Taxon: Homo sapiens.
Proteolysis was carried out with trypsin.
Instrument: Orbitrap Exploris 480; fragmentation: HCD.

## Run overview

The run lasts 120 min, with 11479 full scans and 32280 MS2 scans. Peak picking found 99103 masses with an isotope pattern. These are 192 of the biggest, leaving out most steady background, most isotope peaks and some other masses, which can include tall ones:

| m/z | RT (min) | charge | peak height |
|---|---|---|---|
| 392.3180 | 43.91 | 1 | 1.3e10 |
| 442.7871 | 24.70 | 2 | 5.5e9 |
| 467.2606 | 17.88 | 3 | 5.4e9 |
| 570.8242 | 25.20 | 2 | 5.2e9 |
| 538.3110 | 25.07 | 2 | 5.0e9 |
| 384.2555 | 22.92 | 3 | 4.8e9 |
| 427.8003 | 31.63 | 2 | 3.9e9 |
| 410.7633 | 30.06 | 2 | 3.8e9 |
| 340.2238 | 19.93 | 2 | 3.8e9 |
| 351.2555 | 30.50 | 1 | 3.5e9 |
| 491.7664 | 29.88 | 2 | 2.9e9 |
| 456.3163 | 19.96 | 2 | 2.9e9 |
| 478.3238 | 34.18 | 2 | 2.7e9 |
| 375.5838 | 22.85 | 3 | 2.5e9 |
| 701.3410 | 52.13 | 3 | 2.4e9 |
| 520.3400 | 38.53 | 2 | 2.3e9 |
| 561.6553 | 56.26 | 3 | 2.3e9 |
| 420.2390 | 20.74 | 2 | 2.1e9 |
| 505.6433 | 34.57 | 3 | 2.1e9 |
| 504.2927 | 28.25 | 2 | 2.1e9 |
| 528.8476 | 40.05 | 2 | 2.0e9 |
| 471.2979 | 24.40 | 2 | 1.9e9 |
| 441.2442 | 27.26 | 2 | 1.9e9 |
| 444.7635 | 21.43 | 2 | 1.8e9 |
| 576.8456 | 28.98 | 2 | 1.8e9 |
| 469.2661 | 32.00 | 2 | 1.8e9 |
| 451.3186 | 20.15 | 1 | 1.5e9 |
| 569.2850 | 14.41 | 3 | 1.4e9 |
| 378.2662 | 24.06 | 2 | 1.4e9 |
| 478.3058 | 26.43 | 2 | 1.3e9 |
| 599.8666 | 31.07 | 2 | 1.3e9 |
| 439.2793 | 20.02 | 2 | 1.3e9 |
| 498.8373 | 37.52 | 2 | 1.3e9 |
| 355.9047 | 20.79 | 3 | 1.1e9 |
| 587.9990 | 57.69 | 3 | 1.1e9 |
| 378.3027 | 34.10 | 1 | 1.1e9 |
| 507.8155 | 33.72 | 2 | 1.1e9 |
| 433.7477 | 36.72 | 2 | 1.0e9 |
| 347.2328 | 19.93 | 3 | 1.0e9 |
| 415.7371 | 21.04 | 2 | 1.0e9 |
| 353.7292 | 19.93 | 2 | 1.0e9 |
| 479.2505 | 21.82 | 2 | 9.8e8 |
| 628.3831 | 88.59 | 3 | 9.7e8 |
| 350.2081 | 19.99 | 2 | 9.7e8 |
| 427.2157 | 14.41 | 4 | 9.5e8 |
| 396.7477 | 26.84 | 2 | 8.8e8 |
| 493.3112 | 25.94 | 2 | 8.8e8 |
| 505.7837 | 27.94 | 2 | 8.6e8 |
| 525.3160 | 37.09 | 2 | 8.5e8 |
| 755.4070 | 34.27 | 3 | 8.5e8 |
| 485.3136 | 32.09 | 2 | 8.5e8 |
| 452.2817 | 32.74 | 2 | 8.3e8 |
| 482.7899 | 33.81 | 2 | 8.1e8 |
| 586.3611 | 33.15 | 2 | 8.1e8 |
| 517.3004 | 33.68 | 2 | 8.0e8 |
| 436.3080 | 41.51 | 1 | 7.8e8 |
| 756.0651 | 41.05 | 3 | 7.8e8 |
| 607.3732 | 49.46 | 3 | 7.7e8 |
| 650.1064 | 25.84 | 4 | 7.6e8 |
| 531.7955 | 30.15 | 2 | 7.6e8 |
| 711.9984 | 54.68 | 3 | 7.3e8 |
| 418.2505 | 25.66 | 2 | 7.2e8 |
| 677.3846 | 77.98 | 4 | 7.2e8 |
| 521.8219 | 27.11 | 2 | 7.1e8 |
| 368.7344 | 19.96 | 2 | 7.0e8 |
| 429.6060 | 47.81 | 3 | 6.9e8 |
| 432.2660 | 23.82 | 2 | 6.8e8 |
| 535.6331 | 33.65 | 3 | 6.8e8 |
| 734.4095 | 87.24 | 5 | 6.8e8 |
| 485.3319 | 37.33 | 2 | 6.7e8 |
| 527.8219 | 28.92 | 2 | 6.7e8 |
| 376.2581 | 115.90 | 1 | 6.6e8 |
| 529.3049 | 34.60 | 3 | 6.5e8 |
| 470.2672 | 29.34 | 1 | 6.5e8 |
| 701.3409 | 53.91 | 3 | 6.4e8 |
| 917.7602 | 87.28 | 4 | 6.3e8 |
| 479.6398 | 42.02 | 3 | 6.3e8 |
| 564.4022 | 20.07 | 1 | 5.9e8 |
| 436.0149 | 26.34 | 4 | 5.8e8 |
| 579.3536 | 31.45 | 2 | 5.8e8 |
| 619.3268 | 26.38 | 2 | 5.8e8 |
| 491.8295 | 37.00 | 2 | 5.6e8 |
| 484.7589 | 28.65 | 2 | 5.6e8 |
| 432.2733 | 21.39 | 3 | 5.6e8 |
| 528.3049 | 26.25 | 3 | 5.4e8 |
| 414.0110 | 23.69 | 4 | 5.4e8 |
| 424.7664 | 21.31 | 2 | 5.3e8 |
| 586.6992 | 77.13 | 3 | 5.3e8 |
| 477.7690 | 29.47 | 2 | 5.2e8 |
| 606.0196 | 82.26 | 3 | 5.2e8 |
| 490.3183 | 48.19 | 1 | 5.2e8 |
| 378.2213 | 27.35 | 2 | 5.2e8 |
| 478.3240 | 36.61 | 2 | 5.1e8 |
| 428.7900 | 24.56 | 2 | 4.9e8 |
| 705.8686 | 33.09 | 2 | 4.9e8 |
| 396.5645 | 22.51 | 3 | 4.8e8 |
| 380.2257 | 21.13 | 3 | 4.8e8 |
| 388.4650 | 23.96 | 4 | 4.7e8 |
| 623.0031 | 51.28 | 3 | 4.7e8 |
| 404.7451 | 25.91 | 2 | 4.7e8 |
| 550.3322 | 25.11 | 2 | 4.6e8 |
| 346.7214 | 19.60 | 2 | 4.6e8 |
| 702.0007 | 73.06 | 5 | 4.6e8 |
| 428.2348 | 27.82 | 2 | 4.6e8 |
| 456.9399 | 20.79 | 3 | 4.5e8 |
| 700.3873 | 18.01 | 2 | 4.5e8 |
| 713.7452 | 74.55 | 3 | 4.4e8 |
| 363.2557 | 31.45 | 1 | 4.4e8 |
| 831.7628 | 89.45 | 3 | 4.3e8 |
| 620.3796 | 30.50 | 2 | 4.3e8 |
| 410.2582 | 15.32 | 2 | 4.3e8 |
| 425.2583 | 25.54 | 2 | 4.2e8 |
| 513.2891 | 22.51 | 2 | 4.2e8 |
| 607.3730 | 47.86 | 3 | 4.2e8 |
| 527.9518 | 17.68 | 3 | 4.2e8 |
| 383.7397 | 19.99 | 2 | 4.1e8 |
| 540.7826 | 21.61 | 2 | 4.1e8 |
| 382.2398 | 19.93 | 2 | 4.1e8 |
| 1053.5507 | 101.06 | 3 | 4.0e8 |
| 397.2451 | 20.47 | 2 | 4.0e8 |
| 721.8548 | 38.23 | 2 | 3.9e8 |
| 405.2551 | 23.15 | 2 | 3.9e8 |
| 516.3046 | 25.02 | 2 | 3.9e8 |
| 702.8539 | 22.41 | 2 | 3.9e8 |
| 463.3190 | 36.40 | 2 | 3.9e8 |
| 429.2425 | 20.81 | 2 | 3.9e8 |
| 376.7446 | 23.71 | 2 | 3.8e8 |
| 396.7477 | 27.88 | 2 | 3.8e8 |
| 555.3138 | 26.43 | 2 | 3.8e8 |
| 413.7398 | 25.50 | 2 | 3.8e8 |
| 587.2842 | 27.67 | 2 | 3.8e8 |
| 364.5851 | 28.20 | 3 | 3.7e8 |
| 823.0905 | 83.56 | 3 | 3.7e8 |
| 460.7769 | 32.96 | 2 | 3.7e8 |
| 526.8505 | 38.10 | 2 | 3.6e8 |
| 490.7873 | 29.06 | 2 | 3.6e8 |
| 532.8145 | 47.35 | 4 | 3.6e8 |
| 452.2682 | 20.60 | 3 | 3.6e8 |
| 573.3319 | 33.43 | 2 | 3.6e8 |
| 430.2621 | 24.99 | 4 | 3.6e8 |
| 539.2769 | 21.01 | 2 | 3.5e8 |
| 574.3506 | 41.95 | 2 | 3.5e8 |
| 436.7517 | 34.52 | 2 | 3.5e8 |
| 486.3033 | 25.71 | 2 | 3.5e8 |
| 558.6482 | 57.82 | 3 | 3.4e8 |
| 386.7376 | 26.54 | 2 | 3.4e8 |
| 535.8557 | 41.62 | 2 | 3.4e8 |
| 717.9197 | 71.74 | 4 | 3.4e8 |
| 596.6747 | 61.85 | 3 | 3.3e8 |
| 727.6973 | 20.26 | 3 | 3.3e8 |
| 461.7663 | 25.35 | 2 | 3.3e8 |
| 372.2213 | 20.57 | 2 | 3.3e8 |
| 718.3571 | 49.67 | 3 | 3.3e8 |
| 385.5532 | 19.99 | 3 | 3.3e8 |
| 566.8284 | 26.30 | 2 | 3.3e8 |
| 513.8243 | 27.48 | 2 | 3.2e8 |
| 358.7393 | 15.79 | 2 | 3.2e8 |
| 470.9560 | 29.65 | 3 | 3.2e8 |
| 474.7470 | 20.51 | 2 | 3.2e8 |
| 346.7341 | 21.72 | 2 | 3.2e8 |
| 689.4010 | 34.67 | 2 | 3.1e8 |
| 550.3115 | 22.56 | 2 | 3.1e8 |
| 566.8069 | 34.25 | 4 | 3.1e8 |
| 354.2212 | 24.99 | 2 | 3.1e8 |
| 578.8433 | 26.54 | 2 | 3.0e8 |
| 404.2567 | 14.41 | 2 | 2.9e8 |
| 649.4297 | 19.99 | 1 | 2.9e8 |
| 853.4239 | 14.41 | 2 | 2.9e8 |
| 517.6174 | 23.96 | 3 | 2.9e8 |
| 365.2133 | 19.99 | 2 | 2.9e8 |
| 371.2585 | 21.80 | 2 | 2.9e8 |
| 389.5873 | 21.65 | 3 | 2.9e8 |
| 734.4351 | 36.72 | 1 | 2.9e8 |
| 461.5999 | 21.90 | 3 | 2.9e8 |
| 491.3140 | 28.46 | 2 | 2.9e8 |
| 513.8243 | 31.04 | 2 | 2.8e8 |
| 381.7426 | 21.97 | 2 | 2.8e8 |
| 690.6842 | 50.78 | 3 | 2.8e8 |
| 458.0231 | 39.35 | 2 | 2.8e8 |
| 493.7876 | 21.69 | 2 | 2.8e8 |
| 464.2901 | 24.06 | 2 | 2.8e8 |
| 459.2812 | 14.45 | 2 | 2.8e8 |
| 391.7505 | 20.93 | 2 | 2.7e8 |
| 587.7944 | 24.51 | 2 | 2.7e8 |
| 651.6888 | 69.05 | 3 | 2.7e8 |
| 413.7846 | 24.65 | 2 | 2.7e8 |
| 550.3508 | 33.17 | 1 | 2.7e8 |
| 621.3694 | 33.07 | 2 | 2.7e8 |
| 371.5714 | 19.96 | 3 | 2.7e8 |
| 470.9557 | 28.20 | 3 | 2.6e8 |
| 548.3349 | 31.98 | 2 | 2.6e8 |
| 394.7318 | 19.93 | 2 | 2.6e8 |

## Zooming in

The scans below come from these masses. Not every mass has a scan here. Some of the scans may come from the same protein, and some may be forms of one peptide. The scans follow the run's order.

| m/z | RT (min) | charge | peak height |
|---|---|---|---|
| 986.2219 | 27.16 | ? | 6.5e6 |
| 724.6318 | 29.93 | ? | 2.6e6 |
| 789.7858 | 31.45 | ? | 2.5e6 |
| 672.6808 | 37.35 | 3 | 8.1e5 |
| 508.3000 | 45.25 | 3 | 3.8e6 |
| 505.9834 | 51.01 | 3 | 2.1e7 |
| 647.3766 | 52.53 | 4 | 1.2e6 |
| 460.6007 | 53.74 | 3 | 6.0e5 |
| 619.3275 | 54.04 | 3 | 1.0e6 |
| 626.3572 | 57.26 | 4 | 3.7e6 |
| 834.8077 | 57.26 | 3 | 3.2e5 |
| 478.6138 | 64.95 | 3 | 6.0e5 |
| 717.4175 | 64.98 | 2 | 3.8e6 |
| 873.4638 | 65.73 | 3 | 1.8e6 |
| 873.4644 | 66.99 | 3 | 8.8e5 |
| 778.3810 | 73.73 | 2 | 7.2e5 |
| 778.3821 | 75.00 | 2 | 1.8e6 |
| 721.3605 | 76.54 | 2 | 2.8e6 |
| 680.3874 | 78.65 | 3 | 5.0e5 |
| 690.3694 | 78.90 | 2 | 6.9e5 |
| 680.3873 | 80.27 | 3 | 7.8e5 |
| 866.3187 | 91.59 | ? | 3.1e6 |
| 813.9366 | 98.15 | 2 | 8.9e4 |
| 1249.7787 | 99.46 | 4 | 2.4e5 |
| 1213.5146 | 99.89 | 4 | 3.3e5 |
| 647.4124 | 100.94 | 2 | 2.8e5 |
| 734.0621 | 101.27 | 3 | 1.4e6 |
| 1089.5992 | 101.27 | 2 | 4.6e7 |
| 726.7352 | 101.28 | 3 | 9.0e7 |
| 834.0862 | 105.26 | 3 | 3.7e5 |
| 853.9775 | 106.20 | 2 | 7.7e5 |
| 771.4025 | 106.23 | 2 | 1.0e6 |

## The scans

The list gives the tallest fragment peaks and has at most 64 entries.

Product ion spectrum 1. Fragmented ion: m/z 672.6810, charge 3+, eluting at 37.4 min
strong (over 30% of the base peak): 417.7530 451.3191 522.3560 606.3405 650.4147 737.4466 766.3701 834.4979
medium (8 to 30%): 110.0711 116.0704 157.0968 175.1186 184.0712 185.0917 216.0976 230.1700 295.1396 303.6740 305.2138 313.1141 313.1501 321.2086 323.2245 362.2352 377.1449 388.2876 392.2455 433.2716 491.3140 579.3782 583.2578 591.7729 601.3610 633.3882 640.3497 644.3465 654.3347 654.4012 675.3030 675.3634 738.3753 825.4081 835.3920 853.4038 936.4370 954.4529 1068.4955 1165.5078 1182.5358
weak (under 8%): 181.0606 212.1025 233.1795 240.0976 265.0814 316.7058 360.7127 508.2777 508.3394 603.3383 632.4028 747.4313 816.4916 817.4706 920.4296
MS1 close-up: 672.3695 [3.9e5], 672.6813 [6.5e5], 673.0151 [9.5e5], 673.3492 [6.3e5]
Identified fragments:
ion	m/z
y1	451.3191
y2	522.3560
b3	606.3405
y5	834.4979
b4	766.3701
y3	650.4147
y5++	417.7530
y4	737.4466
b5	853.4038
b7	1068.4955
whole tag	305.2138
b8	1182.5358
b2	491.3140
b1	392.2455
y3-NH3	633.3882
b6-H2O	936.4370
int. PSQ-H2O	295.1396
b6	954.4529
int. PS	185.0917
b5-H2O	835.3920
a4	738.3753
int. TN	216.0976
int. PS-CO	157.0968
b8-NH3	1165.5078
a5	825.4081
int. PSQ	313.1501
y4-NH3++	360.7127
int. NP	212.1025
y5-NH3	817.4706
y5-H2O	816.4916
y3-H2O	632.4028
ID: [+304.2071]-SVDC[+57.0215]STNNPSQAK[+304.2071] [99%]
Protein: Clusterin (CLU, P10909)

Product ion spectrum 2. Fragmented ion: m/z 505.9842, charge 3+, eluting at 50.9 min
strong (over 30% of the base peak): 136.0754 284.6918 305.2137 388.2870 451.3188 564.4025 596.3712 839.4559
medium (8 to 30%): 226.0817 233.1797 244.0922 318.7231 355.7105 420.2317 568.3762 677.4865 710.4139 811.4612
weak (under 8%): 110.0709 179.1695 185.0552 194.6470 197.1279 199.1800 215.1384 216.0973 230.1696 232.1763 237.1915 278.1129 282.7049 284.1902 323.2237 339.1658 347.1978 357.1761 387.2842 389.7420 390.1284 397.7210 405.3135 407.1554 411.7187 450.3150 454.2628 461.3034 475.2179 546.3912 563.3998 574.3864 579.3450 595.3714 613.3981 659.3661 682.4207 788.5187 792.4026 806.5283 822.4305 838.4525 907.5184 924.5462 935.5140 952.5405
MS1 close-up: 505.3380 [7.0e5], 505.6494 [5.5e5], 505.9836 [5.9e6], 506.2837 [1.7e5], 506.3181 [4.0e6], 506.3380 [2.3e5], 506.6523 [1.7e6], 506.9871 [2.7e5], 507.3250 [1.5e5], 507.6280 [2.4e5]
Identified fragments:
ion	m/z
y1	451.3188
y2	564.4025
b2	596.3712
whole tag	305.2137
b4	839.4559
immonium Y	136.0754
b3	710.4139
int. NE	244.0922
y3	677.4865
int. NE-H2O	226.0817
a2	568.3762
a4	811.4612
b3++	355.7105
b4++	420.2317
int. YN	278.1129
int. NE-CO	216.0973
a1	405.3135
int. NEL	357.1761
y2-H2O	546.3912
y4	806.5283
b4-NH3++	411.7187
b4-NH3	822.4305
b5	952.5405
int. YNE	407.1554
b2-NH3	579.3450
y4-H2O	788.5187
y2++	282.7049
int. NEL-H2O	339.1658
a3	682.4207
b3-NH3++	347.1978
a5	924.5462
b5-NH3	935.5140
ID: K[+304.2071]YNELLK[+304.2071] [65%] or [+304.2071]-KYNELLK[+304.2071] [10%]
Localization is not certain.
Protein: Clusterin (CLU, P10909), if the peptide is right

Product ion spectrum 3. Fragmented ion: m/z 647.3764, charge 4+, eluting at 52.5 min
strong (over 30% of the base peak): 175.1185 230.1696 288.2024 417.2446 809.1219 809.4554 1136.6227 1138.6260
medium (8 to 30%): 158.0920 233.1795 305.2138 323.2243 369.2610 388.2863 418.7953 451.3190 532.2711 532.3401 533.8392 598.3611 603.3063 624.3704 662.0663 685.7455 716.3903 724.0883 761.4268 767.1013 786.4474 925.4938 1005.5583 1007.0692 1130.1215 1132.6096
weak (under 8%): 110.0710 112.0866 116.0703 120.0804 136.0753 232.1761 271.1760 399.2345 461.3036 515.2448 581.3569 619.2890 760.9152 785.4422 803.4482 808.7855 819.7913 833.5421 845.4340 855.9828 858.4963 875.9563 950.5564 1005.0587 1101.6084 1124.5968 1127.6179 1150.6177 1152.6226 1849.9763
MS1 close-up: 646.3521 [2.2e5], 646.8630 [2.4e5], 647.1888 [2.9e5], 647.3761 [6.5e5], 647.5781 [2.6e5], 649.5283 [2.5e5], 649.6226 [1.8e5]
Identified fragments:
ion	m/z
y3	417.2446
y2	288.2024
y1	175.1185
y4	532.2711
b11+++	724.0883
whole tag	305.2138
b12+++	767.1013
y6	716.3903
y5	603.3063
b9+++	662.0663
b2++	418.7953
y1-NH3	158.0920
b4++	533.8392
b5++	598.3611
b8+++	624.3704
y13++	925.4938
b1++	369.2610
b10+++	685.7455
y7	845.4340
y10++	760.9152
y2-NH3	271.1760
y12++	875.9563
y3-H2O	399.2345
b7+++	581.3569
immonium R-NH3	112.0866
y4-NH3	515.2448
y13	1849.9763
ID: [+304.2071]-K[+304.2071]VTEENK[+304.2071]ELAN[+0.9840]ELR [99%]
Protein: Thrombospondin-1 (THBS1, P07996)

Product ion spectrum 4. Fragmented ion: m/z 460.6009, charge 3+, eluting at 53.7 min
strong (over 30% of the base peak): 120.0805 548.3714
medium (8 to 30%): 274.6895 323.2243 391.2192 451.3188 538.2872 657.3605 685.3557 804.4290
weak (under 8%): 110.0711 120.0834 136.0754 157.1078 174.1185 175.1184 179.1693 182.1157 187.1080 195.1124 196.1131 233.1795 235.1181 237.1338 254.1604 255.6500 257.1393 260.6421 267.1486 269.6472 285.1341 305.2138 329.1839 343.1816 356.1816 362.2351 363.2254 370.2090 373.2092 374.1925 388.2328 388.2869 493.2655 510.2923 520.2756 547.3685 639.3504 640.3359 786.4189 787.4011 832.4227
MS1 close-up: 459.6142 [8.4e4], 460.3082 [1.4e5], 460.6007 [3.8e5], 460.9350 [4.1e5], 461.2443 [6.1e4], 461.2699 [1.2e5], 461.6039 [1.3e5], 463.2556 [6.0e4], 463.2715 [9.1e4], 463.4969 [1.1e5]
Identified fragments:
ion	m/z
immonium F	120.0805
y2	548.3714
y1	451.3188
b3	391.2192
b4	538.2872
a5	657.3605
y2++	274.6895
b5	685.3557
a6	804.4290
b4++	269.6472
a4	510.2923
b2	254.1604
b3-H2O	373.2092
whole tag	305.2138
b3++	196.1131
immonium H	110.0711
b6	832.4227
b5++	343.1816
int. HF	285.1341
b3-H2O++	187.1080
b2-NH3	237.1338
int. HF-CO	257.1393
b4-H2O	520.2756
b4-H2O++	260.6421
int. PH	235.1181
b3-NH3	374.1925
a3	363.2254
ID: RPHFFFPK[+304.2071] [99%]
Protein: Clusterin (CLU, P10909)

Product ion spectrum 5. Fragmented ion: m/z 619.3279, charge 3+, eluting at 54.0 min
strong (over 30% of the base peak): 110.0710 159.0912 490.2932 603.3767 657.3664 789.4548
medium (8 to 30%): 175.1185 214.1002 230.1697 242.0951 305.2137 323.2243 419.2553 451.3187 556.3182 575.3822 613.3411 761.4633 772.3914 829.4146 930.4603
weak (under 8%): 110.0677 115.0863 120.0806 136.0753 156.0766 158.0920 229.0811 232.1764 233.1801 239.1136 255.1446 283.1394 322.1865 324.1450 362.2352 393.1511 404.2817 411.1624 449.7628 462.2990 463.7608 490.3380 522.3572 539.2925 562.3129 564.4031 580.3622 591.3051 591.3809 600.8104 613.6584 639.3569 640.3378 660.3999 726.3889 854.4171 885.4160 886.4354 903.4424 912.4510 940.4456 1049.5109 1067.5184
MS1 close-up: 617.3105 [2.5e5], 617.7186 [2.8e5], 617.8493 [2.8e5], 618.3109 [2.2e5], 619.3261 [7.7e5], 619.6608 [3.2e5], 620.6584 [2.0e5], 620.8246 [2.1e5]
Identified fragments:
ion	m/z
immonium H	110.0710
y6	657.3664
b3	603.3767
immonium W	159.0912
b2	490.2932
b4	789.4548
y9	930.4603
y8	829.4146
y1	175.1185
y5	556.3182
b1	419.2553
whole tag	305.2137
a4	761.4633
a3	575.3822
y7	772.3914
y10	1067.5184
y5-NH3	539.2925
int. HT	239.1136
a2	462.2990
b5++	463.7608
int. PGQ	283.1394
y6-NH3	640.3378
y10-H2O	1049.5109
int. WH	324.1450
y9-H2O	912.4510
y1-NH3	158.0920
y6-H2O	639.3569
int. HTGN[+0.9840]	411.1624
b8-H2O++	591.3051
ID: [+304.2071]-NALWHTGN[+0.9840]TPGQVR [99%]
Protein: Thrombospondin-1 (THBS1, P07996) (or a close relative)

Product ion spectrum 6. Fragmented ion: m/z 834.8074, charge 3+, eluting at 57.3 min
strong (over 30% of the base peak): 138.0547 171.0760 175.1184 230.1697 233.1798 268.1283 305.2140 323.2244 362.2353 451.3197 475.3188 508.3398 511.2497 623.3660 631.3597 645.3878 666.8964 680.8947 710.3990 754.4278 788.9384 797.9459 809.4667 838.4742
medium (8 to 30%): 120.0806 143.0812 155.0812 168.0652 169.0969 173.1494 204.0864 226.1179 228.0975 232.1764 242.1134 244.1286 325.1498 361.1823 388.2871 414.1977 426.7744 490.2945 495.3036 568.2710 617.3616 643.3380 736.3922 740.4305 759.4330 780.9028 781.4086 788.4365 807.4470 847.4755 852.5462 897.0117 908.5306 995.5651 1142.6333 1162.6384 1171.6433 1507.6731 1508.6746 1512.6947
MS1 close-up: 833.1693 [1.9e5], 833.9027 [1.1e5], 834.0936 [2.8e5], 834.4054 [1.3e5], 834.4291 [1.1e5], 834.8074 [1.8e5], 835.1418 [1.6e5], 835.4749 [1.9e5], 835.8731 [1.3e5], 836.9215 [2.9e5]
Identified fragments:
ion	m/z
y2	508.3398
y4	710.3990
b6++	631.3597
whole tag	305.2140
b9-H2O++	788.9384
b8++	754.4278
y5	809.4667
y1	451.3197
b7++	680.8947
y3	623.3660
b10-H2O++	838.4742
b9++	797.9459
immonium F	120.0806
b10++	847.4755
y7	995.5651
b2++	426.7744
b11++	897.0117
y8	1142.6333
b2	852.5462
b3++	495.3036
y6	908.5306
ID: [+304.2071]-K[+304.2071]DHSGQVFSVVSN[+0.9840]GK[+304.2071] [99%]
Protein: Thrombospondin-1 (THBS1, P07996)

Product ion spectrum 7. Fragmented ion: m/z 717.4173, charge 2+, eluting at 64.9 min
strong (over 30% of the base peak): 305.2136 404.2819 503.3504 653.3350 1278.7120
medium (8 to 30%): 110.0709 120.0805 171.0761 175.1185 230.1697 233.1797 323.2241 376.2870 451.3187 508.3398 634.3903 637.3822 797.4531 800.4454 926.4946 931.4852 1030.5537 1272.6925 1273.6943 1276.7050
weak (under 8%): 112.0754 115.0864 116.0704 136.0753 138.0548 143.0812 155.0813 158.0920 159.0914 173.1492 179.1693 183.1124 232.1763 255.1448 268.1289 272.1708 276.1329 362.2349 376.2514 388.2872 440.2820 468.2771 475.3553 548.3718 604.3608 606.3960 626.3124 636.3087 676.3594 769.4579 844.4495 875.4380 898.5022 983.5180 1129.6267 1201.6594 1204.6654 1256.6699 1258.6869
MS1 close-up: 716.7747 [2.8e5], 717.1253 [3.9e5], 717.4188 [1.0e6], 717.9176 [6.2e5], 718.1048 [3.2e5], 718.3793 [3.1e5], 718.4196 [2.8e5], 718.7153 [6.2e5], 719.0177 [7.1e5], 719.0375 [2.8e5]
Identified fragments:
ion	m/z
b1	404.2819
whole tag	305.2136
b2	503.3504
y2	508.3398
y4	800.4454
a1	376.2870
y1	451.3187
y5	931.4852
y6	1030.5537
b3	634.3903
b5	926.4946
y3	637.3822
b4	797.4531
immonium Y	136.0753
b6	983.5180
a4	769.4579
a2	475.3553
a5	898.5022
a3	606.3960
ID: [+304.2071]-VVMYEGK[+304.2071] [99%]
Protein: Thrombospondin-1 (THBS1, P07996)

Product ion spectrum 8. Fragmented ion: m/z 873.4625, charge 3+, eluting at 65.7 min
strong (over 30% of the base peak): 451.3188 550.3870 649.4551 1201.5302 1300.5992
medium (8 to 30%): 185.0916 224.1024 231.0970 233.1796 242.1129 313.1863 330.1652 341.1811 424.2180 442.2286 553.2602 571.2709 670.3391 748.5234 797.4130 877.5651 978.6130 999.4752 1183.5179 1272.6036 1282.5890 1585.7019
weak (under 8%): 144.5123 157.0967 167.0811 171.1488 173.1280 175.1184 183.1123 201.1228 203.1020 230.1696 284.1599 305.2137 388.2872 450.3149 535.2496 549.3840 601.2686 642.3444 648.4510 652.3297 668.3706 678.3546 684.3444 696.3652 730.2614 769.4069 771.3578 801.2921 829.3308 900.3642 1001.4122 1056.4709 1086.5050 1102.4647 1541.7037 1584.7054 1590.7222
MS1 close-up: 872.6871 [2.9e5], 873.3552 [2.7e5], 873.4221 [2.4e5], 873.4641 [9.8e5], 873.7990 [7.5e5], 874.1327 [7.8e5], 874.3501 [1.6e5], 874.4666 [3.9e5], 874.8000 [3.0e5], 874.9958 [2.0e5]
Identified fragments:
ion	m/z
y2	550.3870
b13	1300.5992
y1	451.3188
y3	649.4551
b12	1201.5302
y4	748.5234
int. VPSG	341.1811
int. PSG-H2O	224.1024
int. PSG	242.1129
y6	978.6130
int. TE	231.0970
int. PSGVTE	571.2709
a13	1272.6036
int. PS	185.0916
y5	877.5651
b13-H2O	1282.5890
b12-H2O	1183.5179
int. PSGVT	442.2286
b8	797.4130
b10	999.4752
int. VTE	330.1652
whole tag	305.2137
b2	201.1228
b3-H2O	284.1599
b12++	601.2686
b16	1541.7037
b7	696.3652
int. GV	157.0967
int. TT	203.1020
int. PS-H2O	167.0811
b7-H2O	678.3546
b2-H2O	183.1123
b11	1086.5050
a2	173.1280
a7	668.3706
b16++	771.3578
ID: VTTVASHTSDSDVPSGVTEVVVK[+304.2071] [99%]
Protein: Clusterin (CLU, P10909)

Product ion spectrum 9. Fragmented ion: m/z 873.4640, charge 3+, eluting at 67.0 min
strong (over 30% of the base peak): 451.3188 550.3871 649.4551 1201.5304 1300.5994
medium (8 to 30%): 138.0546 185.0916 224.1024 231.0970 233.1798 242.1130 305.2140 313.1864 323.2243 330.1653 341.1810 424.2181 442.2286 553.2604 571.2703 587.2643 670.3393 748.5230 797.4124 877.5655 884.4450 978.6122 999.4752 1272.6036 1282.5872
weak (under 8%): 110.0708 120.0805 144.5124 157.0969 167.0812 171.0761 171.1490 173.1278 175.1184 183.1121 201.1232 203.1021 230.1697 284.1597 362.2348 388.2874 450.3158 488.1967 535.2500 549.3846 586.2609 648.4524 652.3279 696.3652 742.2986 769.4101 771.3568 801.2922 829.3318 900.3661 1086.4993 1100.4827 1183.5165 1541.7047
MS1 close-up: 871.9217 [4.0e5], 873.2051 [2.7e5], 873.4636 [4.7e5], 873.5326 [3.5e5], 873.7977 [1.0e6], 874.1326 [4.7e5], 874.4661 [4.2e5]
The same precursor as scan 8. Recurring here: that scan's b16, b16++, y1, y2, y3, y4, y5 and y6.
Identified fragments:
ion	m/z
y2	550.3871
b13	1300.5994
y1	451.3188
y3	649.4551
b12	1201.5304
y4	748.5230
int. PSG	242.1130
int. PSG-H2O	224.1024
int. VPSG	341.1810
y6	978.6122
int. TE	231.0970
int. PSGVTE	571.2703
b8	797.4124
b13-H2O	1282.5872
y5	877.5655
a13	1272.6036
b10	999.4752
int. PS	185.0916
int. VTE	330.1653
b9	884.4450
whole tag	305.2140
int. PSGVT	442.2286
b12-H2O	1183.5165
b2	201.1232
b7	696.3652
b3-H2O	284.1597
int. GV	157.0969
b16	1541.7047
int. PS-H2O	167.0812
int. TT	203.1021
b2-H2O	183.1121
b11	1086.4993
immonium H	110.0708
a2	173.1278
b16++	771.3568
ID: VTTVASHTSDSDVPSGVTEVVVK[+304.2071] [99%]
Protein: Clusterin (CLU, P10909)

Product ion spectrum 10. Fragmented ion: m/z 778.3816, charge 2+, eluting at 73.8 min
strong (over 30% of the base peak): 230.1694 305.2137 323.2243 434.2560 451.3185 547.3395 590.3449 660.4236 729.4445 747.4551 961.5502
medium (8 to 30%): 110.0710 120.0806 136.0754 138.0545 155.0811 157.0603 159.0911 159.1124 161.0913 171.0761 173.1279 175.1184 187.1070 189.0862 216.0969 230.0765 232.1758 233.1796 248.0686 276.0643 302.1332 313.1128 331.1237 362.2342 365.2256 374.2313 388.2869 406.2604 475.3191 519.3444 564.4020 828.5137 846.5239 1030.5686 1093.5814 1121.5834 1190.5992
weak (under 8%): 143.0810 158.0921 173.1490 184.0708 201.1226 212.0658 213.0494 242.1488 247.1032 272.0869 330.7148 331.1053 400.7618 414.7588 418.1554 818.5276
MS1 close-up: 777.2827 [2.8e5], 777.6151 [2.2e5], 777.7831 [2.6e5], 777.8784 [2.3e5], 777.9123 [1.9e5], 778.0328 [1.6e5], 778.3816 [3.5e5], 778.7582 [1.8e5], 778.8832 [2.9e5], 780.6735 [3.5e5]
Identified fragments:
ion	m/z
b4	747.4551
b3	660.4236
b2	547.3395
b6	961.5502
b4-H2O	729.4445
b1	434.2560
whole tag	305.2137
b5-H2O	828.5137
y2-NH3	230.0765
b5	846.5239
int. DC[+57.0215]	276.0643
int. ST-H2O	171.0761
y3-NH3	331.1237
int. SV	187.1070
int. SV-CO	159.1124
b7	1121.5834
a2	519.3444
int. SVD	302.1332
a1	406.2604
int. ST	189.0862
int. TN	216.0969
a7	1093.5814
int. C[+57.0215]S	248.0686
int. LS-CO	173.1279
int. ST-CO	161.0913
b8-H2O	1190.5992
y2	247.1032
a5	818.5276
int. LS	201.1226
y4-NH3	418.1554
ID: [+304.2071]-EILSVDC[+57.0215]STNN [99%]
Protein: Clusterin (CLU, P10909)

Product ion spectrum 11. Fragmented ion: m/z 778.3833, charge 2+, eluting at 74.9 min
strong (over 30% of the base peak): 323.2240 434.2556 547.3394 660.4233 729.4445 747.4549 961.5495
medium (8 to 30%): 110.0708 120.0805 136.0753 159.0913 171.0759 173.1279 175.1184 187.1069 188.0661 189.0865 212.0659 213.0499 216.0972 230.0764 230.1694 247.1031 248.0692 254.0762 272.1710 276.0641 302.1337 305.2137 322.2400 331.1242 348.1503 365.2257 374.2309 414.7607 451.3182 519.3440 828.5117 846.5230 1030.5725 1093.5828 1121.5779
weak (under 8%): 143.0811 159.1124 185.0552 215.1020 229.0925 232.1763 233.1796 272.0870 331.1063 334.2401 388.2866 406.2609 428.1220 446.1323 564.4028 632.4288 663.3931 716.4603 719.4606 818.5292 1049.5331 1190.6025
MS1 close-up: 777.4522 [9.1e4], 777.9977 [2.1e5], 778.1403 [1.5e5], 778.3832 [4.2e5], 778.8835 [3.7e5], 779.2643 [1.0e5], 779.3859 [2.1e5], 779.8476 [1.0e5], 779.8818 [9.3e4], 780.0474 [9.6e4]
The same precursor as scan 10. Recurring here: that scan's b1, b2, b3, b4, b5, b6, b7 and y2.
Identified fragments:
ion	m/z
b3	660.4233
b4	747.4549
b6	961.5495
b2	547.3394
b4-H2O	729.4445
b1	434.2556
whole tag	305.2137
b5-H2O	828.5117
y2-NH3	230.0764
b5	846.5230
y2	247.1031
int. SVD	302.1337
int. ST-H2O	171.0759
b7	1121.5779
int. TN	216.0972
int. DC[+57.0215]	276.0641
a2	519.3440
a7	1093.5828
int. C[+57.0215]S	248.0692
int. SV	187.1069
y3-NH3	331.1242
int. ST	189.0865
y3	348.1503
int. SV-CO	159.1124
a5	818.5292
a4	719.4606
y2-H2O	229.0925
a1	406.2609
int. VD	215.1020
a3	632.4288
b8-H2O	1190.6025
ID: [+304.2071]-EILSVDC[+57.0215]STNN [99%]
Protein: Clusterin (CLU, P10909)

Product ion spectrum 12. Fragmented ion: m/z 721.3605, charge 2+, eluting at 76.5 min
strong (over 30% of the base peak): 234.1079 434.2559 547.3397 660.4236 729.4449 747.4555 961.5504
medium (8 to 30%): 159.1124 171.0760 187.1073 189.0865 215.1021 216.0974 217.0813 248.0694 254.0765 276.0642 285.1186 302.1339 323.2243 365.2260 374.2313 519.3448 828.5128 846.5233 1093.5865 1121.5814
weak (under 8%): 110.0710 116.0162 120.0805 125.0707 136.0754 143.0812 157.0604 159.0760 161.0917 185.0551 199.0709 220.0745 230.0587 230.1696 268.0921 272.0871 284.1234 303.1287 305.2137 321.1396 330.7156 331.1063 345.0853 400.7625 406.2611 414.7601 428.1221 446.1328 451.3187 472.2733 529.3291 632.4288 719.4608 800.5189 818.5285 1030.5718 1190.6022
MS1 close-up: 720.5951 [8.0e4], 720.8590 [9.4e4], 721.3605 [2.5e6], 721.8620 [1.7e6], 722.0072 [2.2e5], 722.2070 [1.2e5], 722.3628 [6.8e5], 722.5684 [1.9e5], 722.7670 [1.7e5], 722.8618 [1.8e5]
Against scan 10, this peptide measures about 114.04 Da lighter. Recurring here: scan 10's b1, b2, b3, b4, b5, b6 and b7.
Identified fragments:
ion	m/z
b4	747.4555
b3	660.4236
b2	547.3397
b4-H2O	729.4449
b6	961.5504
b1	434.2559
y2	234.1079
b5-H2O	828.5128
b5	846.5233
y2-NH3	217.0813
int. SVD	302.1339
int. DC[+57.0215]	276.0642
int. SV	187.1073
int. ST-H2O	171.0760
int. SV-CO	159.1124
y2-H2O	216.0974
b7	1121.5814
int. ST	189.0865
a2	519.3448
a7	1093.5865
int. VD	215.1021
int. C[+57.0215]S	248.0694
whole tag	305.2137
a3	632.4288
a5	818.5285
a4	719.4608
y3-H2O	303.1287
int. ST-CO	161.0917
a1	406.2611
int. SVD-H2O	284.1234
y3	321.1396
int. C[+57.0215]S-H2O	230.0587
b8-H2O	1190.6022
b2-H2O	529.3291
int. C[+57.0215]S-CO	220.0745
ID: [+304.2071]-EILSVDC[+57.0215]STN [99%]
Protein: Clusterin (CLU, P10909)

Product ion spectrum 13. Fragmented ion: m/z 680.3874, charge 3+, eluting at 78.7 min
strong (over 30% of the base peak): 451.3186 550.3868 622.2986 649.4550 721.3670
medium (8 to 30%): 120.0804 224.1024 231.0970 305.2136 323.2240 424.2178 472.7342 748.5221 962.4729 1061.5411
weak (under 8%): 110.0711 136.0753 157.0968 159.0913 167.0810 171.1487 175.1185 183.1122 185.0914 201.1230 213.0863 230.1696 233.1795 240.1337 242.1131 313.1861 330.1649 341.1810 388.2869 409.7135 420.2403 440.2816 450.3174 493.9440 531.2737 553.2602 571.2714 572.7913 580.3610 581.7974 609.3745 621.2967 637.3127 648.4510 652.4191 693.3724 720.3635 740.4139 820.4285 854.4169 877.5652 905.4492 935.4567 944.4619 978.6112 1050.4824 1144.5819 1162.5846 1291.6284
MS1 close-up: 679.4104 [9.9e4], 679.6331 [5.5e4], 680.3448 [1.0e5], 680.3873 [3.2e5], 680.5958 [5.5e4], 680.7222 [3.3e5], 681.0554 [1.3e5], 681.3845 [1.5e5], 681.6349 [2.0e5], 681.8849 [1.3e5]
Compared with scan 8, this peptide measures about 579.23 Da lighter. The peaks in common include that scan's y1, y2, y3, y4, y5 and y6. Shifted by that mass: that scan's b10 to 420.2403 (b1 here), b12 to 622.2986 (b3 here), b13 to 721.3670 (b4 here), b16 to 962.4729 (b7 here).
Identified fragments:
ion	m/z
b4	721.3670
y2	550.3868
y1	451.3186
b3	622.2986
y3	649.4550
b7	962.4729
int. PSG-H2O	224.1024
int. TE	231.0970
b8	1061.5411
whole tag	305.2136
y4	748.5221
b6	905.4492
int. PSG	242.1131
a4	693.3724
int. VPSG	341.1810
int. VTE	330.1649
int. PS	185.0914
int. PSGVTE	571.2714
int. VT	201.1230
int. GV	157.0968
int. VT-H2O	183.1122
int. PS-H2O	167.0810
y6	978.6112
int. TE-H2O	213.0863
b7-H2O	944.4619
b1	420.2403
b10	1291.6284
y5	877.5652
b9	1162.5846
b9-H2O	1144.5819
ID: [+304.2071]-DSDVPSGVTEVVVK[+304.2071] [99%]
Protein: Clusterin (CLU, P10909)

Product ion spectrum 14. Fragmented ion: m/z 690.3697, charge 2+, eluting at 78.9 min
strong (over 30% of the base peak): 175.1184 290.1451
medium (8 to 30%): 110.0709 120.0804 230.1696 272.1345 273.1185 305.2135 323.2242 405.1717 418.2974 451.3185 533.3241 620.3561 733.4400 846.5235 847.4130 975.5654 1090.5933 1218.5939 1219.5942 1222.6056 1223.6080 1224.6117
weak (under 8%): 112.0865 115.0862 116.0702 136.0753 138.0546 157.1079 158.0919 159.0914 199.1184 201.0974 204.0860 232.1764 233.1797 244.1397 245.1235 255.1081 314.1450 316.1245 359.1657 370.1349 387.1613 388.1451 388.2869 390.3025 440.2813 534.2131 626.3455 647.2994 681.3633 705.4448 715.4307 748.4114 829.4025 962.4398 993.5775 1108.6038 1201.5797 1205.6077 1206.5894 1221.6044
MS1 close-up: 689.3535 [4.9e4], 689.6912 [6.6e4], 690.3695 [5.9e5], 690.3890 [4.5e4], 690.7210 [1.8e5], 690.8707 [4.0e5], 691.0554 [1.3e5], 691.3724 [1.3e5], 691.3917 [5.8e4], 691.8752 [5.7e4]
Identified fragments:
ion	m/z
y2	290.1451
y1	175.1184
y7	847.4130
y3	405.1717
b4	733.4400
b2	533.3241
b7	1090.5933
b1	418.2974
b5	846.5235
whole tag	305.2135
b3	620.3561
y2-NH3	273.1185
b6	975.5654
y2-H2O	272.1345
y1-NH3	158.0919
a1	390.3025
y3-NH3	388.1451
a4	705.4448
y8	962.4398
b8	1205.6077
y3-H2O	387.1613
parent-H2O++	681.3633
immonium R-NH3	112.0865
y4	534.2131
y1-H2O	157.1079
b4-H2O	715.4307
y5	647.2994
y7-H2O	829.4025
ID: [+304.2071]-IDSLLEN[+0.9840]DR [99%]
Protein: Clusterin (CLU, P10909)

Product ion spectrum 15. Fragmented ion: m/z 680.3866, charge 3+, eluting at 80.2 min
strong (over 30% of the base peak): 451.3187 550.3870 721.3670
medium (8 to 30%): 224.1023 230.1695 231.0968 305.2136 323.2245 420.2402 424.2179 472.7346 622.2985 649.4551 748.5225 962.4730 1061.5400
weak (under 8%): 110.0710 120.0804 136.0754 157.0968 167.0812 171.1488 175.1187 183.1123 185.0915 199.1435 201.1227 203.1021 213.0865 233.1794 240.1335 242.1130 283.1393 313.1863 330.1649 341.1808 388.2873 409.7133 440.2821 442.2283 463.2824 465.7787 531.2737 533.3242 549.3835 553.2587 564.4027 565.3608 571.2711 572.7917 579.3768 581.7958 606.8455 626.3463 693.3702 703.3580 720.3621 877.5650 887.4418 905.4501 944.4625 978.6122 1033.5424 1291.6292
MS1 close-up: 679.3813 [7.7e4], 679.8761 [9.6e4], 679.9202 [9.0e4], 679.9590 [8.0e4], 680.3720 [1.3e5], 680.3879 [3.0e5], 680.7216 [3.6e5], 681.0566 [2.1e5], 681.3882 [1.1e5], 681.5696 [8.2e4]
The same precursor as scan 13, but 2 min later. Recurring here: that scan's b8, b10, y1, y2, y3, y4, y5 and y6.
Identified fragments:
ion	m/z
b4	721.3670
y2	550.3870
y1	451.3187
y3	649.4551
b3	622.2985
b7	962.4730
int. PSG-H2O	224.1023
b1	420.2402
int. TE	231.0968
y4	748.5225
b8	1061.5400
whole tag	305.2136
a4	693.3702
b6	905.4501
int. PSG	242.1130
int. VPSG	341.1808
int. VTE	330.1649
int. PS	185.0915
b10	1291.6292
int. PS-H2O	167.0812
int. PSGVTE	571.2711
int. TE-CO	203.1021
y6	978.6122
int. VV-CO	171.1488
int. VT	201.1227
b6-H2O	887.4418
b7-H2O	944.4625
int. TE-H2O	213.0865
int. PSGVT	442.2283
a8	1033.5424
int. VV	199.1435
b4-H2O	703.3580
y5	877.5650
int. GV	157.0968
int. VT-H2O	183.1123
ID: [+304.2071]-DSDVPSGVTEVVVK[+304.2071] [99%]
Protein: Clusterin (CLU, P10909)

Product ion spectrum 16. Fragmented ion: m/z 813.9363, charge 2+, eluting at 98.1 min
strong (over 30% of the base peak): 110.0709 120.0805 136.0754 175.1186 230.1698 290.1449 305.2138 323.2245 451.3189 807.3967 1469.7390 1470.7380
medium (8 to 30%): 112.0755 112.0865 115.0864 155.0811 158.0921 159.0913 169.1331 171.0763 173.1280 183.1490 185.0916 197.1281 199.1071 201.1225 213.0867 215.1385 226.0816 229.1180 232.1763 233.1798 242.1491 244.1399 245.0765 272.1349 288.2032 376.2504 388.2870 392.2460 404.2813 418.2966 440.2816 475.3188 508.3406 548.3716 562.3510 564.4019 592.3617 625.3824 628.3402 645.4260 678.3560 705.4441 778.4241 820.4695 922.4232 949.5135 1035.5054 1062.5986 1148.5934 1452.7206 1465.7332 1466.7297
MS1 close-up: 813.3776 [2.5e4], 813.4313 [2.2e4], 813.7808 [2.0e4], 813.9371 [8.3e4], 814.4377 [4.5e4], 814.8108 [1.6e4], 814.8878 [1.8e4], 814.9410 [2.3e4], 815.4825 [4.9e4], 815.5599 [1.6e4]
Identified fragments:
ion	m/z
immonium F	120.0805
y1	175.1186
y6	807.3967
whole tag	305.2138
y2	290.1449
b6	949.5135
b5	820.4695
y2-H2O	272.1349
b3	592.3617
b7	1062.5986
y9	1148.5934
b1	392.2460
y1-NH3	158.0921
y5	678.3560
b4	705.4441
y8	1035.5054
y7	922.4232
immonium R-NH3	112.0865
ID: [+304.2071]-SSIIDELFQDR [99%]
Protein: Clusterin (CLU, P10909)

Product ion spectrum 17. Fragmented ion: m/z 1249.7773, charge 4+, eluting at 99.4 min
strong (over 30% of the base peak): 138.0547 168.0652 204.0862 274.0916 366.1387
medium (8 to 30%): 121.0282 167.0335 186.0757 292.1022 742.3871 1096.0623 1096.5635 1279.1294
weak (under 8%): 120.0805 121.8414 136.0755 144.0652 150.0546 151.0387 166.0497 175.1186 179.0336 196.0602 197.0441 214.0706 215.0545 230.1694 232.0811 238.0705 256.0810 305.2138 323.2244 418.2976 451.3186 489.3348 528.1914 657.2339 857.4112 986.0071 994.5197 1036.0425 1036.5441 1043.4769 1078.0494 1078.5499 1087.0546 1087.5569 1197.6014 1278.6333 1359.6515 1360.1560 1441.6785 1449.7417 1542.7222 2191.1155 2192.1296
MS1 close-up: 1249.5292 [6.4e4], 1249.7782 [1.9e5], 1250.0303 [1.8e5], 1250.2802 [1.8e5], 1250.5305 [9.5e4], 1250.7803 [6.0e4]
Identified fragments:
ion	m/z
HexNAc fragment oxonium	138.0547
HexNAc oxonium	204.0862
NeuAc-H2O oxonium	274.0916
HexNAc-2H2O oxonium	168.0652
HexHexNAc oxonium	366.1387
Y1++ M+1	1096.5635
HexNAc-H2O oxonium	186.0757
Y1++	1096.0623
NeuAc oxonium	292.1022
y5	742.3871
HexNAc fragment oxonium	144.0652
Y2++	1197.6014
Y4++ M+1	1360.1560
HexHexNAcNeuAc oxonium	657.2339
Y0++	994.5197
y1	175.1186
Y3++	1278.6333
b1	418.2976
y6	857.4112
Hex2HexNAc oxonium	528.1914
Y4++	1359.6515
Y1 M+1	2192.1296
immonium Y	136.0755
whole tag	305.2138
y8	1043.4769
Y1	2191.1155
b2	489.3348
ID: [+304.2071]-LANLTQGEDQYYLR carrying about 3008 Da of N-glycan of unsettled composition [90%]
Protein: Clusterin (CLU, P10909)

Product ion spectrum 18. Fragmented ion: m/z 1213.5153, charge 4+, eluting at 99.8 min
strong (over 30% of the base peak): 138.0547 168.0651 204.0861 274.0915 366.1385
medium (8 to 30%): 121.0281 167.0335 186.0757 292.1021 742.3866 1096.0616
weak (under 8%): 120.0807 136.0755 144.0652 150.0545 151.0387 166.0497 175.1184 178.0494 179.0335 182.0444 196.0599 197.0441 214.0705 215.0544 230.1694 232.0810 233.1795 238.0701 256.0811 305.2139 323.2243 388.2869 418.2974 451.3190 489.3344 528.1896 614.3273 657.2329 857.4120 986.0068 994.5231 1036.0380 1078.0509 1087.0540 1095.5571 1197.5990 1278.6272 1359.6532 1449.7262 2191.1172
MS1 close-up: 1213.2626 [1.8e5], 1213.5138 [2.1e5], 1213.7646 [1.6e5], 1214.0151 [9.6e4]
Identified fragments:
ion	m/z
HexNAc fragment oxonium	138.0547
HexNAc oxonium	204.0861
NeuAc-H2O oxonium	274.0915
HexHexNAc oxonium	366.1385
HexNAc-2H2O oxonium	168.0651
HexNAc-H2O oxonium	186.0757
Y1++	1096.0616
NeuAc oxonium	292.1021
y5	742.3866
HexNAc fragment oxonium	144.0652
Y2++	1197.5990
Y0++	994.5231
HexHexNAcNeuAc oxonium	657.2329
Y3++	1278.6272
Y4++	1359.6532
y1	175.1184
y6	857.4120
b1	418.2974
whole tag	305.2139
Hex2HexNAc oxonium	528.1896
Y1	2191.1172
y4	614.3273
immonium Y	136.0755
b2	489.3344
ID: [+304.2071]-LAN[+2861.0001]LTQGEDQYYLR with an M+2 precursor [90%]
Protein: Clusterin (CLU, P10909)

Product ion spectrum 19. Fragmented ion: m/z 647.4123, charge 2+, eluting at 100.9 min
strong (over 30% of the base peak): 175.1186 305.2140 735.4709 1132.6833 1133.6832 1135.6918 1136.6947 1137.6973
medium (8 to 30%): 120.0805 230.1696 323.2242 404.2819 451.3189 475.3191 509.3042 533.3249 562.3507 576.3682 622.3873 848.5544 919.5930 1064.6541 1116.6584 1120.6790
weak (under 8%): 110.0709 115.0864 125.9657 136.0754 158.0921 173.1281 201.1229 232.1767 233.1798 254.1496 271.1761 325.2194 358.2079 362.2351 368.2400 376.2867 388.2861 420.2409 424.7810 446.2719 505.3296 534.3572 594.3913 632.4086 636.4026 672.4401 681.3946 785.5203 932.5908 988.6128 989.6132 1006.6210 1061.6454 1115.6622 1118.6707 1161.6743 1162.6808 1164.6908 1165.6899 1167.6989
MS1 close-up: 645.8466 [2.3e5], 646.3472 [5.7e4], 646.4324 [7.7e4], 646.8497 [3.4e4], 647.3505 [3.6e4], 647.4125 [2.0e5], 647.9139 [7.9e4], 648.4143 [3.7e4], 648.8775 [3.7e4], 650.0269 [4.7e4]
Identified fragments:
ion	m/z
b4	735.4709
y1	175.1186
whole tag	305.2140
b3	622.3873
immonium F	120.0805
b5	848.5544
b2	509.3042
b6	919.5930
b7-H2O M+1	989.6132
b7-H2O	988.6128
y8	932.5908
y7	785.5203
y3-NH3	358.2079
b1	362.2351
y1-NH3	158.0921
y4	446.2719
y2-NH3	271.1761
y6	672.4401
b7	1006.6210
a3	594.3913
ID: [+304.2071]-GFLLLASLR [99%]
Protein: Thrombospondin-1 (THBS1, P07996)

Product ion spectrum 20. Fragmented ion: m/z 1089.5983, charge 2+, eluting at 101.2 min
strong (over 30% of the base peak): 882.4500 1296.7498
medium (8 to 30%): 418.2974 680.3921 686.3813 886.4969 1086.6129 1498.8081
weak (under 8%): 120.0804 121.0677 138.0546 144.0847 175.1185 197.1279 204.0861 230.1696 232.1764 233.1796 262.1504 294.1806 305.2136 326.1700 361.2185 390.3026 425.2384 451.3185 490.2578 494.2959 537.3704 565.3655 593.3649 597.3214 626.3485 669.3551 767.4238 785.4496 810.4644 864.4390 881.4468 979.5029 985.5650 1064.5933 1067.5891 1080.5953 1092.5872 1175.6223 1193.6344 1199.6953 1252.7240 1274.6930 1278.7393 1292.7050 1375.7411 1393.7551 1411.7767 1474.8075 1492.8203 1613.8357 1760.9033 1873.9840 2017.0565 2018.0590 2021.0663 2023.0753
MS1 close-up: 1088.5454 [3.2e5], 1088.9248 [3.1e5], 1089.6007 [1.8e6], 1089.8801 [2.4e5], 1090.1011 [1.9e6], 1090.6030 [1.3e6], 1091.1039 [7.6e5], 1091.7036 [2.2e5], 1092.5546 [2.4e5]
Identified fragments:
ion	m/z
y12	1296.7498
b5	882.4500
y6	686.3813
b1	418.2974
b3	680.3921
y14	1498.8081
y8	886.4969
y10	1086.6129
y16	1760.9033
a1	390.3026
whole tag	305.2136
b2	565.3655
y1	175.1185
b7	1092.5872
y9	985.5650
y3	361.2185
parent-H2O++	1080.5953
y15	1613.8357
y7	785.4496
b4	767.4238
y6-NH3	669.3551
y13	1411.7767
y12-H2O	1278.7393
b10	1393.7551
y4	490.2578
b8	1193.6344
int. DPI	326.1700
b8-H2O	1175.6223
b11-H2O	1474.8075
b10-H2O	1375.7411
b9	1292.7050
b9-H2O	1274.6930
y2	262.1504
b11	1492.8203
immonium F	120.0804
int. VPVE	425.2384
y11	1199.6953
a7	1064.5933
b6	979.5029
b5-H2O	864.4390
int. VP	197.1279
a2	537.3704
ID: [+304.2071]-LFDSDPITVTVPVEVSR [99%]
Protein: Clusterin (CLU, P10909)

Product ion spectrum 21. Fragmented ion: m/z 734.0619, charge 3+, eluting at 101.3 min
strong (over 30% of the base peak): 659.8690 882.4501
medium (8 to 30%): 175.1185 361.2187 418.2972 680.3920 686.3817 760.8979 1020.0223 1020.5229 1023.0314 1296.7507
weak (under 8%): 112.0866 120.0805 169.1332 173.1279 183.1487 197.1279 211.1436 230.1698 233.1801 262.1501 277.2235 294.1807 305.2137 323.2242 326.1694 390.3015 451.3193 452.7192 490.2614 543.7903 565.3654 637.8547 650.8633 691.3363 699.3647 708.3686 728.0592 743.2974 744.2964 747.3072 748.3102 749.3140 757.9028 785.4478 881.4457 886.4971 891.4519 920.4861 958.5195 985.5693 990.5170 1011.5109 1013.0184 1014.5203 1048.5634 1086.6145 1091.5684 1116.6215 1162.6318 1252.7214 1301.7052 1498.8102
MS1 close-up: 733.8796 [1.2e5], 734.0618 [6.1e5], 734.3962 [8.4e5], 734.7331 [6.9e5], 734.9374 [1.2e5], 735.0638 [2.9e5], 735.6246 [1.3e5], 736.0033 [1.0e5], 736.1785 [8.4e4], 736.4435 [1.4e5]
Compared with scan 20, the neutral mass is about 21.98 Da heavier. The peaks in common include scan 20's y3, y4, y6, y7, y8, y9, y10 and y12.
Identified fragments:
ion	m/z
y12	1296.7507
y6	686.3817
y1	175.1185
y14++	760.8979
b3	680.3920
y3	361.2187
b1	418.2972
immonium F	120.0805
y8	886.4971
whole tag	305.2137
y7	785.4478
b2	565.3654
int. PVE	326.1694
y4	490.2614
y9	985.5693
a1	390.3015
y10	1086.6145
immonium R-NH3	112.0866
y2	262.1501
parent-H2O+++	728.0592
ID: [+304.2071]-LFDSDPITVTVPVEVSR + a sodium ion in place of a proton (+21.982 Da) (site open) [90%]
Protein: Clusterin (CLU, P10909)

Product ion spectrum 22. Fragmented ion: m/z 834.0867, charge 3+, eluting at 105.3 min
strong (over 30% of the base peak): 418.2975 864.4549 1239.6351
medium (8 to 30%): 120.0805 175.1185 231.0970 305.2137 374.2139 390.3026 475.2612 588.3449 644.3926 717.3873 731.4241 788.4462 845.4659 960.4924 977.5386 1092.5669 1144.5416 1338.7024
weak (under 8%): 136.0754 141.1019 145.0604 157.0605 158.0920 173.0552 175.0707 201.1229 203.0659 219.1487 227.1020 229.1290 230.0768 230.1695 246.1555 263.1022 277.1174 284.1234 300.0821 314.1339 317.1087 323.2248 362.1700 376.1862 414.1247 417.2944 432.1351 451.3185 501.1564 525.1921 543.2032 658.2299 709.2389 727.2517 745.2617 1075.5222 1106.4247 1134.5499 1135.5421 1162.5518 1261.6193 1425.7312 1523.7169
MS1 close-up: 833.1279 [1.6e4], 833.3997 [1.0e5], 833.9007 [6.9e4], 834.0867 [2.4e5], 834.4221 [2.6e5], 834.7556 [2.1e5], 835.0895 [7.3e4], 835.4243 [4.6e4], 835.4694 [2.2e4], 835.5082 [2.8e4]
Identified fragments:
ion	m/z
b1	418.2975
y8	864.4549
y11	1239.6351
immonium F	120.0805
y10	1092.5669
b3	644.3926
y9	977.5386
y7	717.3873
y6	588.3449
a1	390.3026
y5	475.2612
b7	960.4924
y4	374.2139
b9-H2O	1144.5416
y12	1338.7024
y1	175.1185
b4	731.4241
whole tag	305.2137
b5	788.4462
b6	845.4659
b9	1162.5518
int. PESGGD	543.2032
int. VFD	362.1700
b8	1075.5222
int. SGGD	317.1087
b10	1261.6193
y2	246.1555
int. PE	227.1020
int. FE	277.1174
int. FD	263.1022
int. N[+0.9840]S-CO	175.0707
int. GGD	230.0768
y2-NH3	229.1290
int. FDI	376.1862
b12	1523.7169
y13	1425.7312
a9	1134.5499
int. SG	145.0604
int. N[+0.9840]S	203.0659
int. PES	314.1339
y1-NH3	158.0920
int. GD	173.0552
ID: [+304.2071]-IPESGGDN[+0.9840]SVFDIFELTGAAR [99%]
Protein: Thrombospondin-1 (THBS1, P07996)

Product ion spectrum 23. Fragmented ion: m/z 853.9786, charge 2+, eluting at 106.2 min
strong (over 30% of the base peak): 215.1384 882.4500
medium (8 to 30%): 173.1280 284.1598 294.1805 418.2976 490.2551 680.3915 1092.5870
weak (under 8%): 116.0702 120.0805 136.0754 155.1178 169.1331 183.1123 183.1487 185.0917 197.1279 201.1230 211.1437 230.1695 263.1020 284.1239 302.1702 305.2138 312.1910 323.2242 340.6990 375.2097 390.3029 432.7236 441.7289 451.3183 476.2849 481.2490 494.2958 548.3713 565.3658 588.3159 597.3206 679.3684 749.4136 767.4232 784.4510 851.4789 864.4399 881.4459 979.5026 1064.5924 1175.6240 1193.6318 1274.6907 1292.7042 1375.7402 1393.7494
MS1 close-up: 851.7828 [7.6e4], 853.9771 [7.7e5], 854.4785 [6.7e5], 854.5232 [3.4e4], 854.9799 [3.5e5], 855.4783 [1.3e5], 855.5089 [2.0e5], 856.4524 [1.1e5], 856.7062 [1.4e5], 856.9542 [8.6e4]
Against scan 20, this peptide measures about 471.24 Da lighter. The peaks in common include that scan's b3, b4, b5, b6, b7, b8, b9 and b10. Shifted by that mass: scan 20's y6 to 215.1384 (y2 here).
Identified fragments:
ion	m/z
b5	882.4500
y2	215.1384
b7	1092.5870
int. TVT-H2O	284.1598
int. PIT-H2O	294.1805
int. TV-CO	173.1280
b3	680.3915
b1	418.2976
int. PI-CO	183.1487
b8-H2O	1175.6240
int. PIT	312.1910
b6	979.5026
b4	767.4232
b5-H2O	864.4399
a7	1064.5924
b10-H2O	1375.7402
b2	565.3658
int. TV-H2O	183.1123
int. PI	211.1437
b8	1193.6318
immonium F	120.0805
int. TV	201.1230
whole tag	305.2138
int. TVT	302.1702
b9-H2O	1274.6907
b9	1292.7042
b10	1393.7494
b4-H2O	749.4136
int. FD	263.1020
a1	390.3029
y2-H2O	197.1279
ID: [+304.2071]-LFDSDPITVTVPV [99%]
Protein: Clusterin (CLU, P10909)

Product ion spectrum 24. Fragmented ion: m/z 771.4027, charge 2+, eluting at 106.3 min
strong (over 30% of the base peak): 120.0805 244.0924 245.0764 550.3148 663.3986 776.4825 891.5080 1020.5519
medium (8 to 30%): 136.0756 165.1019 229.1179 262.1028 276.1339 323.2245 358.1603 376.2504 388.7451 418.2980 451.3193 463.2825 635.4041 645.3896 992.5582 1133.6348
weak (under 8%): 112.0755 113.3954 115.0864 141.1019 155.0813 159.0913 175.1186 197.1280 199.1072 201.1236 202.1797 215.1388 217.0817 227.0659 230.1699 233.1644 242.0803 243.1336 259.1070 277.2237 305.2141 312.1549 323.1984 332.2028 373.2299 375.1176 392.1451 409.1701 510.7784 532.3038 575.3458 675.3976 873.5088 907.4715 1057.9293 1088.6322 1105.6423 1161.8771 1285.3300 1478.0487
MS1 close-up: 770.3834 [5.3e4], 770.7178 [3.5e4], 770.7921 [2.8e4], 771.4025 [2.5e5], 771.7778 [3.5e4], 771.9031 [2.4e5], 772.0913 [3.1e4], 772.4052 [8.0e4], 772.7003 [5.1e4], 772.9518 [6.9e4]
Identified fragments:
ion	m/z
immonium F	120.0805
b4	663.3986
b7	1020.5519
b6	891.5080
y2-NH3	245.0764
y2-H2O	244.0924
b3	550.3148
b5	776.4825
int. ID	229.1179
y2	262.1028
b1	376.2504
b4-H2O	645.3896
int. FQ	276.1339
a7	992.5582
int. IDE	358.1603
a4	635.4041
b8	1133.6348
b2	463.2825
whole tag	305.2141
b3-H2O	532.3038
y3-NH3	392.1451
int. EL-CO	215.1388
int. EL	243.1336
int. SI	201.1236
y3	409.1701
a8	1105.6423
ID: [+304.2071]-ASSIIDELFQD [99%]
Protein: Clusterin (CLU, P10909)

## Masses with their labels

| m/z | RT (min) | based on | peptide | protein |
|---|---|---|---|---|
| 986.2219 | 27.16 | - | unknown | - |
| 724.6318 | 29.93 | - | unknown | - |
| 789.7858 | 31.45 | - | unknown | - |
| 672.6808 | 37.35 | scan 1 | [+304.2071]-SVDC[+57.0215]STNNPSQAK[+304.2071] | CLU |
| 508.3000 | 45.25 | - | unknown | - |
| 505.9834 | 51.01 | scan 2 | K[+304.2071]YNELLK[+304.2071] (uncertain) | CLU, if the peptide is right |
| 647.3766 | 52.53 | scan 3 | [+304.2071]-K[+304.2071]VTEENK[+304.2071]ELAN[+0.9840]ELR | THBS1 |
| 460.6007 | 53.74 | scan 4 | RPHFFFPK[+304.2071] | CLU |
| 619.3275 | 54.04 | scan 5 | [+304.2071]-NALWHTGN[+0.9840]TPGQVR | THBS1 (or a close relative) |
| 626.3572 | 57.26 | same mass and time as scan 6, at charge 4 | [+304.2071]-K[+304.2071]DHSGQVFSVVSN[+0.9840]GK[+304.2071] | THBS1 |
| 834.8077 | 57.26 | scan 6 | [+304.2071]-K[+304.2071]DHSGQVFSVVSN[+0.9840]GK[+304.2071] | THBS1 |
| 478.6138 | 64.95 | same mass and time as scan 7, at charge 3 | [+304.2071]-VVMYEGK[+304.2071] | THBS1 |
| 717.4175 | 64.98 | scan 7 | [+304.2071]-VVMYEGK[+304.2071] | THBS1 |
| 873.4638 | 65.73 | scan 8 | VTTVASHTSDSDVPSGVTEVVVK[+304.2071] | CLU |
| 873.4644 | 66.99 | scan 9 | VTTVASHTSDSDVPSGVTEVVVK[+304.2071] | CLU |
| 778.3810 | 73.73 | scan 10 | [+304.2071]-EILSVDC[+57.0215]STNN | CLU |
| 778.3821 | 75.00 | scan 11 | [+304.2071]-EILSVDC[+57.0215]STNN | CLU |
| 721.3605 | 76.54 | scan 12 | [+304.2071]-EILSVDC[+57.0215]STN | CLU |
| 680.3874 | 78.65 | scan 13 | [+304.2071]-DSDVPSGVTEVVVK[+304.2071] | CLU |
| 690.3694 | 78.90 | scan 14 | [+304.2071]-IDSLLEN[+0.9840]DR | CLU |
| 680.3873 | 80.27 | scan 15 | [+304.2071]-DSDVPSGVTEVVVK[+304.2071] | CLU |
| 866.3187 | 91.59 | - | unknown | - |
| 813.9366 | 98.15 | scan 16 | [+304.2071]-SSIIDELFQDR | CLU |
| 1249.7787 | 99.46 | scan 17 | [+304.2071]-LANLTQGEDQYYLR, glycosylated (about 3008 Da of glycan, composition uncertain) | CLU |
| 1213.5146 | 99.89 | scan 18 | [+304.2071]-LAN[+2861.0001]LTQGEDQYYLR with an M+2 precursor | CLU |
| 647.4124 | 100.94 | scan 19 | [+304.2071]-GFLLLASLR | THBS1 |
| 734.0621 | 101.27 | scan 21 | [+304.2071]-LFDSDPITVTVPVEVSR with a sodium ion in place of a proton (+21.982 Da); the site is not settled | CLU |
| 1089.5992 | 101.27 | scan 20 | [+304.2071]-LFDSDPITVTVPVEVSR | CLU |
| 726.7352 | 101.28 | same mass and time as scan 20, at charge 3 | [+304.2071]-LFDSDPITVTVPVEVSR | CLU |
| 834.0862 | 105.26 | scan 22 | [+304.2071]-IPESGGDN[+0.9840]SVFDIFELTGAAR | THBS1 |
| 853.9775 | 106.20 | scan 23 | [+304.2071]-LFDSDPITVTVPV | CLU |
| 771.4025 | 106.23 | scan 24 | [+304.2071]-ASSIIDELFQD | CLU |

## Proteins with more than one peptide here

- Scans 1, 4, 8, 9, 10, 11, 12, 13, 14, 15, 16, 17, 18, 20, 21, 23 and 24: 12 peptides of Clusterin (CLU, P10909). These scans cover residues 159-167, 183-194, 215-222, 307-322 and 372-425 of its 449 residues. Scan 2 may belong here too.
- Scans 3, 5, 6, 7, 19 and 22: 6 peptides of Thrombospondin-1 (THBS1, P07996). These scans cover residues 21-41, 87-95, 110-124, 300-313, 1078-1091 and 1123-1129 of its 1170 residues. 1 of the peptides could also come from a close relative.